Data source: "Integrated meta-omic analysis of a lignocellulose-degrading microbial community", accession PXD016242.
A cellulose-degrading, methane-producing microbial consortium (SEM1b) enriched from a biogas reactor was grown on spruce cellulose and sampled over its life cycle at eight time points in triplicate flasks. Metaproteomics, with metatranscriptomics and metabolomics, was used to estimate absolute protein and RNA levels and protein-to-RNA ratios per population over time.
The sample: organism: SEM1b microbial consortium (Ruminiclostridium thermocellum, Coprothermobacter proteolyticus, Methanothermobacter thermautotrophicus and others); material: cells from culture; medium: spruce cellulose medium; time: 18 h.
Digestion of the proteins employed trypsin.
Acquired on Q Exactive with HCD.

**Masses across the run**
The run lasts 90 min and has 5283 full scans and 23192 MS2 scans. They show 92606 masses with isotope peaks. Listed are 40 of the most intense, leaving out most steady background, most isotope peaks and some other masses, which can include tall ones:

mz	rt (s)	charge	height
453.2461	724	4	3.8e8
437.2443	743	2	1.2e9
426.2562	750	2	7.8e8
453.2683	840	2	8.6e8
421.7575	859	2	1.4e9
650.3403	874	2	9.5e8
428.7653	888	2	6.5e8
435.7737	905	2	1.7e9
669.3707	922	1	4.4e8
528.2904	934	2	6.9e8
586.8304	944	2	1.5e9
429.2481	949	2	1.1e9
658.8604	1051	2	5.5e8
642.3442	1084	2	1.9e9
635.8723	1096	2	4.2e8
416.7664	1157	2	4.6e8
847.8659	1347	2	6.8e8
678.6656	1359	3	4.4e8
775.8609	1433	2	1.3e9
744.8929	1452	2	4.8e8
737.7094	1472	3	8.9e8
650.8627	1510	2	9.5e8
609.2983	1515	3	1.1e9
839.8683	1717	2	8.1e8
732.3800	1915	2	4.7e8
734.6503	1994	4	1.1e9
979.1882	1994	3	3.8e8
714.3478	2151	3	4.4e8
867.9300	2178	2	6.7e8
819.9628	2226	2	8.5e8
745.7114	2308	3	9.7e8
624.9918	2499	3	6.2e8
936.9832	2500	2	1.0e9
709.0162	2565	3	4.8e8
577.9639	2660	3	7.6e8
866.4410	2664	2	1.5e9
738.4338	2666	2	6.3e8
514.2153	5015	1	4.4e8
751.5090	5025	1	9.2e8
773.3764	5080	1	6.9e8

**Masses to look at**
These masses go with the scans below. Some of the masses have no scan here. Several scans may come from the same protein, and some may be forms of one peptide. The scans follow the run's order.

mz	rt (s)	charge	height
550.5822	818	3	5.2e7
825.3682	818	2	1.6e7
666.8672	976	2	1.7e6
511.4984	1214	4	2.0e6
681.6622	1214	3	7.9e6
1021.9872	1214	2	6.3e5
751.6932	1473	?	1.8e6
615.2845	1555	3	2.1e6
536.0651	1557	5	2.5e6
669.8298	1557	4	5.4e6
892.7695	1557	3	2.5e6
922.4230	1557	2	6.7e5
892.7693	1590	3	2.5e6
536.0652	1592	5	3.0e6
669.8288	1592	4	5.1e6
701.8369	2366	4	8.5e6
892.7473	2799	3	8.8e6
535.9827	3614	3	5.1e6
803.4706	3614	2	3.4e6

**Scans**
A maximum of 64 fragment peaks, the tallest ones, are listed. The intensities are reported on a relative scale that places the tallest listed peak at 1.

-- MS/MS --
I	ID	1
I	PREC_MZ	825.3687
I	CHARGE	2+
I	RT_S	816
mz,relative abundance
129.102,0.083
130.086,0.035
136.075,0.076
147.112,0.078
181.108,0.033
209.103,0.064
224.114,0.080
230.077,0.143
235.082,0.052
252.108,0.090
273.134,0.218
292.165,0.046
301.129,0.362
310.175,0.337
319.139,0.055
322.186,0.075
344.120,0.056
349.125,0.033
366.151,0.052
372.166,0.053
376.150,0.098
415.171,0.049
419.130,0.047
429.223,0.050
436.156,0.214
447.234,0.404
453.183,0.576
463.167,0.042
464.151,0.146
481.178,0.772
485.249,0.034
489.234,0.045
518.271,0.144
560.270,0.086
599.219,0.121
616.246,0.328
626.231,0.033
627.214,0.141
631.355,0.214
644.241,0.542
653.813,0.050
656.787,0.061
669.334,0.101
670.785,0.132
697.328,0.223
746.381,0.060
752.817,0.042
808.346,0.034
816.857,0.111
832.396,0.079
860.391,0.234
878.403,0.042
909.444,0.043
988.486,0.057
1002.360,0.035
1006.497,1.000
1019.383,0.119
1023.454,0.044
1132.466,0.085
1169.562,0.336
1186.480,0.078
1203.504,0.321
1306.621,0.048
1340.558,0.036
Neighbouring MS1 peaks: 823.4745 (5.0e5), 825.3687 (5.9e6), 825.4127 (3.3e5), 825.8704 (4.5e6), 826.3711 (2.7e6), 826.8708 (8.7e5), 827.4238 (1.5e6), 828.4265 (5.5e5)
Interpreted peaks: 147.11 y(1), 310.18 y(2), 447.23 y(3), 518.27 y(4), 631.36 y(5), 746.38 y(6), 909.44 y(7), 1006.50 y(8), 1169.56 y(9), 1306.62 y(10), 653.81 y(10)++, 230.08 b(2), 344.12 b(3), 481.18 b(4), 644.24 b(5), 1019.38 b(8), 1132.47 b(9), 1203.50 b(10), 1340.56 b(11), 670.79 b(11)++, 129.10 y(1)-H2O, 130.09 y(1)-NH3, 292.17 y(2)-H2O, 429.22 y(3)-H2O, 988.49 y(8)-H2O, 463.17 b(4)-H2O, 464.15 b(4)-NH3, 626.23 b(5)-H2O, 627.21 b(5)-NH3, 1002.36 b(8)-NH3, 1186.48 b(10)-NH3, 453.18 a(4), 616.25 a(5), 816.86 parent-NH3++, 181.11 internal AH-CO, 209.10 internal AH, 224.11 internal NH-CO, 252.11 internal NH, 273.13 internal HY-CO, 301.13 internal HY, 322.19 internal LAH, 366.15 internal NNH, 372.17 internal AHY, 376.15 internal PYD, 415.17 internal NHY, 485.25 internal LAHY, 489.23 internal PYDL, 560.27 internal PYDLA, 697.33 internal PYDLAH, 136.08 Imm-Y
Putative peptide: DNNHYPYDLAHYK [firm, 99%]
Protein: DUF1911 domain-containing protein (Cthe_1196, A3DEP9, Acetivibrio thermocellus)

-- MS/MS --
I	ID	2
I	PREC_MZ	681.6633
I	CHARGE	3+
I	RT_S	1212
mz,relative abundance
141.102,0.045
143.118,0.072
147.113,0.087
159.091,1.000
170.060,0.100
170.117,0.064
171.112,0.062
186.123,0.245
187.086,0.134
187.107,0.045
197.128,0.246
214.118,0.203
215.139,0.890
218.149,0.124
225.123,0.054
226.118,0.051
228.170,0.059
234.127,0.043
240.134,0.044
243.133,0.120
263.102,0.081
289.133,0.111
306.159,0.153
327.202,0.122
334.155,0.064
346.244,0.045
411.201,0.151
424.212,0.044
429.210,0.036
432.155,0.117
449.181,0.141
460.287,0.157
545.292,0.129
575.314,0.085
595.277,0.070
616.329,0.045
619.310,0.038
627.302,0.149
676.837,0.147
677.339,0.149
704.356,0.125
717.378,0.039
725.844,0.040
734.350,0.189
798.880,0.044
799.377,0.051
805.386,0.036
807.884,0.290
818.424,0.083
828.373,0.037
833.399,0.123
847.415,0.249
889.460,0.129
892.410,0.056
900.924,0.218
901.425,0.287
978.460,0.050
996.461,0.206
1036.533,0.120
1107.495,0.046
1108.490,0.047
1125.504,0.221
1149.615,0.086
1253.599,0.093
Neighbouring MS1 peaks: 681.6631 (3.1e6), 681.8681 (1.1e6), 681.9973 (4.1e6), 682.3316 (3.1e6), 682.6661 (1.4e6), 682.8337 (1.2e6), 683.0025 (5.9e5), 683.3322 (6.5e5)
Interpreted peaks: 147.11 y(1), 218.15 y(2), 346.24 y(3), 460.29 y(4), 575.31 y(5), 704.36 y(6), 833.40 y(7), 996.46 y(8), 1125.50 y(9), 1253.60 y(10), 627.30 y(10)++, 676.84 y(11)++, 734.35 y(12)++, 807.88 y(13)++, 900.92 y(14)++, 243.13 b(2), 429.21 b(3), 978.46 y(8)-H2O, 1107.50 y(9)-H2O, 798.88 y(13)-H2O++, 799.38 y(13)-NH3++, 892.41 y(14)-NH3++, 225.12 b(2)-H2O, 411.20 b(3)-H2O, 215.14 a(2), 228.17 internal VK, 263.10 internal FD, 306.16 internal WF-CO, 334.16 internal WF, 449.18 internal WFD, 159.09 Imm-W, 677.34 y(11)++ 13C, 901.43 y(14)++ 13C, 1108.49 y(9)-H2O 13C
Putative peptide: EIWFDVKEYEEDNKAK [firm, 99%]
Protein: DUF1911 domain-containing protein (Cthe_1196, A3DEP9, Acetivibrio thermocellus)

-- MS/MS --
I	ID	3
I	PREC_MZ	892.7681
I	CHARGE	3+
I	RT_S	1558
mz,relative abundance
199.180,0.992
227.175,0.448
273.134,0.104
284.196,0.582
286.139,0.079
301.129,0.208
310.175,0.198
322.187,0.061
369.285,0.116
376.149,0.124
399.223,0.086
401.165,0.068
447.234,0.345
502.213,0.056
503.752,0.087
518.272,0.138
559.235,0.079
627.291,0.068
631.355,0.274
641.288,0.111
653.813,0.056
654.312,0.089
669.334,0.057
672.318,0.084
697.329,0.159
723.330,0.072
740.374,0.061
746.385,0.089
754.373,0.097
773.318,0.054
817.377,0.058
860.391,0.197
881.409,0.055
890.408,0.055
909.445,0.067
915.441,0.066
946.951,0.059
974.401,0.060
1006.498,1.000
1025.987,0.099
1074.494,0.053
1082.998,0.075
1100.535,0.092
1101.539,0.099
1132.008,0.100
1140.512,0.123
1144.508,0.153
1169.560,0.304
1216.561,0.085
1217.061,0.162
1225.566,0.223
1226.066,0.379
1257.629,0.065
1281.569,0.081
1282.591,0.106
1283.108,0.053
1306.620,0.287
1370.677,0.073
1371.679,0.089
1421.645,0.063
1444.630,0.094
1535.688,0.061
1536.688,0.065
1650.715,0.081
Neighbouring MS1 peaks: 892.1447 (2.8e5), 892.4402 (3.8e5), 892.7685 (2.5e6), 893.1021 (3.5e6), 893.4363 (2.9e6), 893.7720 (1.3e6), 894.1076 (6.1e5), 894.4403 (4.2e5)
Against scan 1, this peptide measures about 1026.56 Da heavier. The peaks in common include scan 1's y(4), y(5), y(6), y(7), y(8), y(9), y(10) and y(10)++. Moved by the same mass: scan 1's b(3) to 1370.68 (b(13) here).
Interpreted peaks: 310.18 y(2), 447.23 y(3), 518.27 y(4), 631.36 y(5), 746.39 y(6), 909.45 y(7), 1006.50 y(8), 503.75 y(8)++, 1169.56 y(9), 1306.62 y(10), 653.81 y(10)++, 1421.65 y(11), 1535.69 y(12), 1650.72 y(13), 1083.00 y(18)++, 1140.51 y(19)++, 1225.57 y(21)++, 817.38 y(21)+++, 227.18 b(2), 284.20 b(3), 1370.68 b(13), 754.37 b(14)++, 1074.49 y(18)-NH3++, 1132.01 y(19)-NH3++, 1216.56 y(21)-H2O++, 1217.06 y(21)-NH3++, 199.18 a(2), 273.13 internal HY-CO, 286.14 internal GLD, 301.13 internal HY, 322.19 internal LAH, 376.15 internal PYD, 399.22 internal LGLD, 401.17 internal GLDD, 697.33 internal PYDLAH, 654.31 y(10)++ 13C, 1226.07 y(21)++ 13C, 1371.68 b(13) 13C, 1536.69 y(12) 13C
Putative peptide: ILGLDDSALKDNN[+0.9840]HYPYDLAHYK [good, 85%]; ILGLDDSALKDN[+0.9840]NHYPYDLAHYK [speculative, 10%]
Same sequence; the site is what is uncertain.
Protein: DUF1911 domain-containing protein (Cthe_1196, A3DEP9, Acetivibrio thermocellus)

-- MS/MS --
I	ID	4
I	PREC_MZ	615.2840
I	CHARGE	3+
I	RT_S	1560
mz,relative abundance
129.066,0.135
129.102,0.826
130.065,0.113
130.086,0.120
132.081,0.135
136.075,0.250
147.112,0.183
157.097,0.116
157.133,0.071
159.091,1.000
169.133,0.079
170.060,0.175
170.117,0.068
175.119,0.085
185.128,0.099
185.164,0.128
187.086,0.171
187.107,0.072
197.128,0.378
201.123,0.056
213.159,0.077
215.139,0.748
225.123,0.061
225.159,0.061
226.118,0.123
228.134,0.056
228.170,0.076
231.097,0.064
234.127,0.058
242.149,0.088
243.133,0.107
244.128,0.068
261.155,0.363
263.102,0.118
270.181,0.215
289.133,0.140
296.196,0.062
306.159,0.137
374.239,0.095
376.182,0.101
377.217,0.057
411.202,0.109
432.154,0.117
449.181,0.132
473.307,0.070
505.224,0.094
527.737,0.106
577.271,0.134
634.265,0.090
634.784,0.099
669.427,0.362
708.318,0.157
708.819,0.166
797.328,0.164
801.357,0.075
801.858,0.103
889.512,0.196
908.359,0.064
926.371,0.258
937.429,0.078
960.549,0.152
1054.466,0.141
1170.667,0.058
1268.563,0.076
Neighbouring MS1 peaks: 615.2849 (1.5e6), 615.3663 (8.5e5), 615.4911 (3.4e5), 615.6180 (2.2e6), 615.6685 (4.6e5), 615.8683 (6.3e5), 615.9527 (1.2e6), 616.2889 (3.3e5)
Relative to scan 2, the neutral mass is about 199.14 Da lighter. Recurring here: that scan's b(2) and y(1). Moved by the same mass: scan 2's y(4) to 261.16 (y(2) here), y(5) to 376.18 (y(3) here), y(6) to 505.22 (y(4) here), y(7) to 634.27 (y(5) here), y(8) to 797.33 (y(6) here).
Interpreted peaks: 147.11 y(1), 261.16 y(2), 376.18 y(3), 505.22 y(4), 634.27 y(5), 797.33 y(6), 926.37 y(7), 1054.47 y(8), 527.74 y(8)++, 577.27 y(9)++, 1268.56 y(10), 634.78 y(10)++, 708.32 y(11)++, 801.36 y(12)++, 243.13 b(2), 129.10 y(1)-H2O, 130.09 y(1)-NH3, 244.13 y(2)-NH3, 908.36 y(7)-H2O, 225.12 b(2)-H2O, 411.20 b(3)-H2O, 215.14 a(2), 228.17 internal VK, 263.10 internal FD, 449.18 internal WFD, 136.08 Imm-Y, 159.09 Imm-W, 708.82 y(11)++ 13C, 801.86 y(12)++ 13C
Putative peptide: EIWFDVKEYEEDNK [firm, 99%]
Protein: DUF1911 domain-containing protein (Cthe_1196, A3DEP9, Acetivibrio thermocellus)

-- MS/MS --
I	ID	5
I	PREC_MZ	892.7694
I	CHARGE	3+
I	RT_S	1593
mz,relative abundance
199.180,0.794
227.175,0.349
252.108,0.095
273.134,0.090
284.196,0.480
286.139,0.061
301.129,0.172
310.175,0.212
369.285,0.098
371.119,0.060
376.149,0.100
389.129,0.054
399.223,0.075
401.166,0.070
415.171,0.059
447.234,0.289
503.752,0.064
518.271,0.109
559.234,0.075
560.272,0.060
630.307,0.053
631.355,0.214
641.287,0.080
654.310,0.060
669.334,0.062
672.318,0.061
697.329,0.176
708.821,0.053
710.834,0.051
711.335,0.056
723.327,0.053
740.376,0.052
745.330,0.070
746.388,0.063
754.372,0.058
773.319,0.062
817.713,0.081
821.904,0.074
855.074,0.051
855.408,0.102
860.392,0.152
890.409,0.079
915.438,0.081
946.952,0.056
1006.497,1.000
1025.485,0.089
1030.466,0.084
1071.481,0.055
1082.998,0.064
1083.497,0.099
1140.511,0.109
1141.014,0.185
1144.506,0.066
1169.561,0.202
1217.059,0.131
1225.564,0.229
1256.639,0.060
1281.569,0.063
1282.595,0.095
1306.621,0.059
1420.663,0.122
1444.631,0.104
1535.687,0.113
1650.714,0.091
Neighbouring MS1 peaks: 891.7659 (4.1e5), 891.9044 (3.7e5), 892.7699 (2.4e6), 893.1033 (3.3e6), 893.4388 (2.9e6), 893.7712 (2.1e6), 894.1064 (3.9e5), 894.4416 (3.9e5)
Same precursor as scan 3. A modification may sit on another residue here, which would move the fragments between the two sites. The peaks in common include scan 3's y(8)++, y(9), y(10), y(12), y(13), y(18)++, y(19)++ and y(21)++.
Interpreted peaks: 310.18 y(2), 447.23 y(3), 518.27 y(4), 631.36 y(5), 746.39 y(6), 1006.50 y(8), 503.75 y(8)++, 1169.56 y(9), 1306.62 y(10), 1420.66 y(11), 710.83 y(11)++, 1535.69 y(12), 1650.71 y(13), 1025.49 y(17)++, 1083.00 y(18)++, 1140.51 y(19)++, 1225.56 y(21)++, 855.07 y(22)+++, 227.18 b(2), 284.20 b(3), 1256.64 b(12), 754.37 b(14)++, 1217.06 y(21)-NH3++, 199.18 a(2), 252.11 internal NH, 273.13 internal HY-CO, 286.14 internal GLD, 301.13 internal HY, 376.15 internal PYD, 389.13 internal DDSA, 399.22 internal LGLD, 401.17 internal GLDD, 415.17 internal NHY, 560.27 internal PYDLA, 697.33 internal PYDLAH, 711.34 y(11)++ 13C, 855.41 y(22)+++ 13C, 1083.50 y(18)++ 13C, 1141.01 y(19)++ 13C
Putative peptide: ILGLDDSALKDN[+0.9840]NHYPYDLAHYK [firm, 98%]
Protein: DUF1911 domain-containing protein (Cthe_1196, A3DEP9, Acetivibrio thermocellus)

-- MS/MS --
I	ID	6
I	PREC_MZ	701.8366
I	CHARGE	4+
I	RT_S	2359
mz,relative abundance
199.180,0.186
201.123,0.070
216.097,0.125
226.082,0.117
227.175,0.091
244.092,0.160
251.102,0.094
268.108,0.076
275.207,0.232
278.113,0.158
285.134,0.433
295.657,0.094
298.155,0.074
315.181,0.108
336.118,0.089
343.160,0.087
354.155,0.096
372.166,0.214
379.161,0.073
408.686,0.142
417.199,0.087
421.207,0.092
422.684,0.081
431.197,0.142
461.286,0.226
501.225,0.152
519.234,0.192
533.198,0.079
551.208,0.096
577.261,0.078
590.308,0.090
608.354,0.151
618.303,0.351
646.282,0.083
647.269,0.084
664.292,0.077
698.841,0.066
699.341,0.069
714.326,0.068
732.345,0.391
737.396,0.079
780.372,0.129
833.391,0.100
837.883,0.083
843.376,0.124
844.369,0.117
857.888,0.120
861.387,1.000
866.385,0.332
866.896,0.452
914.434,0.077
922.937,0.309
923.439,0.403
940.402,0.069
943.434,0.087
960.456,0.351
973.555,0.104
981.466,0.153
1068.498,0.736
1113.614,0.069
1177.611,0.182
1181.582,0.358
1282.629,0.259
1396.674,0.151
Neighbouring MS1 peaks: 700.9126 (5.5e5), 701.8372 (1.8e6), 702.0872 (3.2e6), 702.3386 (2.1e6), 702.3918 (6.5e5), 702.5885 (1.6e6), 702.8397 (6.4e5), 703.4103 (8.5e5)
Interpreted peaks: 275.21 y(2), 461.29 y(3), 608.35 y(4), 737.40 y(5), 981.47 y(7), 1068.50 y(8), 1181.58 y(9), 1282.63 y(10), 1396.67 y(11), 698.84 y(11)++, 780.37 y(12)++, 837.88 y(13)++, 922.94 y(15)++, 285.13 b(2), 372.17 b(3), 519.23 b(4), 618.30 b(5), 732.35 b(6), 861.39 b(7), 431.20 b(7)++, 960.46 b(8), 857.89 y(14)-NH3++, 354.16 b(3)-H2O, 501.23 b(4)-H2O, 843.38 b(7)-H2O, 844.37 b(7)-NH3, 422.68 b(7)-NH3++, 943.43 b(8)-NH3, 590.31 a(5), 833.39 a(7), 201.12 internal LS, 216.10 internal NT, 226.08 internal NE-H2O, 244.09 internal NE, 278.11 internal YN, 315.18 internal WK, 336.12 internal GDY, 343.16 internal VNE, 379.16 internal YNT, 417.20 internal TLSD, 699.34 y(11)++ 13C, 923.44 y(15)++ 13C
Putative peptide: FHSFVNEVIGDYNTLSDEEFWKK [firm, 99%]
Protein: DUF1911 domain-containing protein (Cthe_1196, A3DEP9, Acetivibrio thermocellus)

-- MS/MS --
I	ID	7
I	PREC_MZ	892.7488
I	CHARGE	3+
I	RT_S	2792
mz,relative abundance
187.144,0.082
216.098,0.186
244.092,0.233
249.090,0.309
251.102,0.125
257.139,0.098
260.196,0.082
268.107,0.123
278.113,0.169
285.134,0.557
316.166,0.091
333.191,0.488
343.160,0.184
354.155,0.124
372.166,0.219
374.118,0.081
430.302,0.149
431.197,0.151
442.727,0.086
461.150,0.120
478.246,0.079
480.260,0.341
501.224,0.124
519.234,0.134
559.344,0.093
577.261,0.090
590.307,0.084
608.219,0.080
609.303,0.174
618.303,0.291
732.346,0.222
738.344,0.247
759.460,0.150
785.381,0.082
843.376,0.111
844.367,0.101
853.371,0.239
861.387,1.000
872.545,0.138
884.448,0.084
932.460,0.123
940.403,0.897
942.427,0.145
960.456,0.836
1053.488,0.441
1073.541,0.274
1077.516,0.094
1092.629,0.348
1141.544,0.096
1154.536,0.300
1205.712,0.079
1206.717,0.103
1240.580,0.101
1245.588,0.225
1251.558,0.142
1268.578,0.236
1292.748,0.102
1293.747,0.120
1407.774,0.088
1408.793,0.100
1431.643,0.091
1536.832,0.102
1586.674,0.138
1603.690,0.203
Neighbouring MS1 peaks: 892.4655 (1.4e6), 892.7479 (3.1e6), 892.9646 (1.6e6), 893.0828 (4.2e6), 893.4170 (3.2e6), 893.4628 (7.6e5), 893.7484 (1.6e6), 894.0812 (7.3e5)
Relative to scan 6, the neutral mass is about 128.09 Da lighter. Recurring here: scan 6's b(2), b(3), b(4), b(5), b(6), b(7), b(7)++ and b(8). Moved by the same mass: that scan's y(3) to 333.19 (y(2) here), y(4) to 480.26 (y(3) here), y(5) to 609.30 (y(4) here), y(7) to 853.37 (y(6) here), y(8) to 940.40 (y(7) here).
Interpreted peaks: 333.19 y(2), 480.26 y(3), 609.30 y(4), 738.34 y(5), 853.37 y(6), 940.40 y(7), 1053.49 y(8), 1154.54 y(9), 1268.58 y(10), 1431.64 y(11), 1603.69 y(13), 285.13 b(2), 372.17 b(3), 519.23 b(4), 618.30 b(5), 732.35 b(6), 861.39 b(7), 431.20 b(7)++, 960.46 b(8), 1073.54 b(9), 1245.59 b(11), 316.17 y(2)-NH3, 1251.56 y(10)-NH3, 1586.67 y(13)-NH3, 354.16 b(3)-H2O, 501.22 b(4)-H2O, 843.38 b(7)-H2O, 844.37 b(7)-NH3, 257.14 a(2), 590.31 a(5), 932.46 a(8), 216.10 internal NT, 244.09 internal NE, 278.11 internal YN, 343.16 internal VNE, 374.12 internal DEE, 461.15 internal SDEE
Putative peptide: FHSFVNEVIGDYNTLSDEEFWK [firm, 99%]
Protein: DUF1911 domain-containing protein (Cthe_1196, A3DEP9, Acetivibrio thermocellus)
Probably co-isolated: M[+15.9949]TGADSLGYLSLEGLLK/2 at m/z 892.46, with 249.09 b(2), 260.20 y(2), 430.30 y(4), 559.34 y(5), 759.46 y(7), 872.55 y(8), 1092.63 y(10), 1205.71 y(11), 1292.75 y(12), 1407.77 y(13)

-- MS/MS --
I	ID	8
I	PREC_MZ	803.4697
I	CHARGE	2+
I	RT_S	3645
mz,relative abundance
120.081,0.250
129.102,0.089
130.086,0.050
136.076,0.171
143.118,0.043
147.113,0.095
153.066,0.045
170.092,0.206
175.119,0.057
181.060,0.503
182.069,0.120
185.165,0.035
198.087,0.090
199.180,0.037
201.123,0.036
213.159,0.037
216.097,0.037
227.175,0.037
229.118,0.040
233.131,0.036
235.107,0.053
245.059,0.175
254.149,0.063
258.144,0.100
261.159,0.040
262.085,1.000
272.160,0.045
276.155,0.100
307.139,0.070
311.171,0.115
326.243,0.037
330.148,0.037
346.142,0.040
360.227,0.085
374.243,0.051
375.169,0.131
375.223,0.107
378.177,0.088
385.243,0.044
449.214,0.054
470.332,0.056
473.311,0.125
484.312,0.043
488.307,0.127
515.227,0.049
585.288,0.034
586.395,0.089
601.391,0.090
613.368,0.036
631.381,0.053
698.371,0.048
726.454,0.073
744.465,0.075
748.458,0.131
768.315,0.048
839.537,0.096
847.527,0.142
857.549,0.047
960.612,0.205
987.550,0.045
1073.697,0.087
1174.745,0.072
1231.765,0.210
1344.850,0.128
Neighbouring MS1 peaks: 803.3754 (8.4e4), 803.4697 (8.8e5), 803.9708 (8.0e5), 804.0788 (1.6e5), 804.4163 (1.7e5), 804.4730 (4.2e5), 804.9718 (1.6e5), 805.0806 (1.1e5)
Interpreted peaks: 147.11 y(1), 276.16 y(2), 375.22 y(3), 488.31 y(4), 601.39 y(5), 748.46 y(6), 847.53 y(7), 960.61 y(8), 1073.70 y(9), 1174.75 y(10), 1231.77 y(11), 1344.85 y(12), 262.09 b(2), 375.17 b(3), 129.10 y(1)-H2O, 130.09 y(1)-NH3, 258.14 y(2)-H2O, 198.09 b(2)-CH4SO, 245.06 b(2)-NH3, 311.17 b(3)-CH4SO, 515.23 b(5)-H2O, 185.17 internal IV-CO, 199.18 internal II-CO, 201.12 internal VE-CO, 213.16 internal IV, 227.18 internal II, 229.12 internal VE, 254.15 internal LGT-H2O, 261.16 internal FL, 272.16 internal LGT, 326.24 internal IIV, 360.23 internal IVF, 374.24 internal FLL, 385.24 internal LGTI, 473.31 internal IIVF, 120.08 Imm-F
Putative peptide: NM[+15.9949]LGTIIVFLLVEK [firm, 99%]
Protein: DUF1911 domain-containing protein (Cthe_1196, A3DEP9, Acetivibrio thermocellus)

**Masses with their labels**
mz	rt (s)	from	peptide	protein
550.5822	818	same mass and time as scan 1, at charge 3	DNNHYPYDLAHYK	DUF1911 domain-containing protein (A3DEP9)
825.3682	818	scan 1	DNNHYPYDLAHYK	DUF1911 domain-containing protein (A3DEP9)
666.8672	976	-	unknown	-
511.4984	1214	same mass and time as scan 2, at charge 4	EIWFDVKEYEEDNKAK	DUF1911 domain-containing protein (A3DEP9)
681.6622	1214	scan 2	EIWFDVKEYEEDNKAK	DUF1911 domain-containing protein (A3DEP9)
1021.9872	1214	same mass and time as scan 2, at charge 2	EIWFDVKEYEEDNKAK	DUF1911 domain-containing protein (A3DEP9)
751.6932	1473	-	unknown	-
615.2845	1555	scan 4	EIWFDVKEYEEDNK	DUF1911 domain-containing protein (A3DEP9)
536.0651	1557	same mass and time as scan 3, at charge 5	ILGLDDSALKDNN[+0.9840]HYPYDLAHYK (site uncertain)	DUF1911 domain-containing protein (A3DEP9)
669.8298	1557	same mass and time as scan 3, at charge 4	ILGLDDSALKDNN[+0.9840]HYPYDLAHYK (site uncertain)	DUF1911 domain-containing protein (A3DEP9)
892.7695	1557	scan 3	ILGLDDSALKDNN[+0.9840]HYPYDLAHYK (site uncertain)	DUF1911 domain-containing protein (A3DEP9)
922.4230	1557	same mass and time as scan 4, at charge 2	EIWFDVKEYEEDNK	DUF1911 domain-containing protein (A3DEP9)
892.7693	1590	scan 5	ILGLDDSALKDN[+0.9840]NHYPYDLAHYK	DUF1911 domain-containing protein (A3DEP9)
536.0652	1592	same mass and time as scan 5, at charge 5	ILGLDDSALKDN[+0.9840]NHYPYDLAHYK	DUF1911 domain-containing protein (A3DEP9)
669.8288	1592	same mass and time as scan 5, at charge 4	ILGLDDSALKDN[+0.9840]NHYPYDLAHYK	DUF1911 domain-containing protein (A3DEP9)
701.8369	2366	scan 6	FHSFVNEVIGDYNTLSDEEFWKK	DUF1911 domain-containing protein (A3DEP9)
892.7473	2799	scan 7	FHSFVNEVIGDYNTLSDEEFWK	DUF1911 domain-containing protein (A3DEP9)
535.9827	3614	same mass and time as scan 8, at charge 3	NM[+15.9949]LGTIIVFLLVEK	DUF1911 domain-containing protein (A3DEP9)
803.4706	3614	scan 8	NM[+15.9949]LGTIIVFLLVEK	DUF1911 domain-containing protein (A3DEP9)

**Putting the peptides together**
- Scans 1, 2, 3, 4, 5, 6, 7 and 8: 7 peptides of DUF1911 domain-containing protein (Cthe_1196, A3DEP9, Acetivibrio thermocellus). These scans cover residues 224-246, 288-310 and 315-344 of its 412 residues.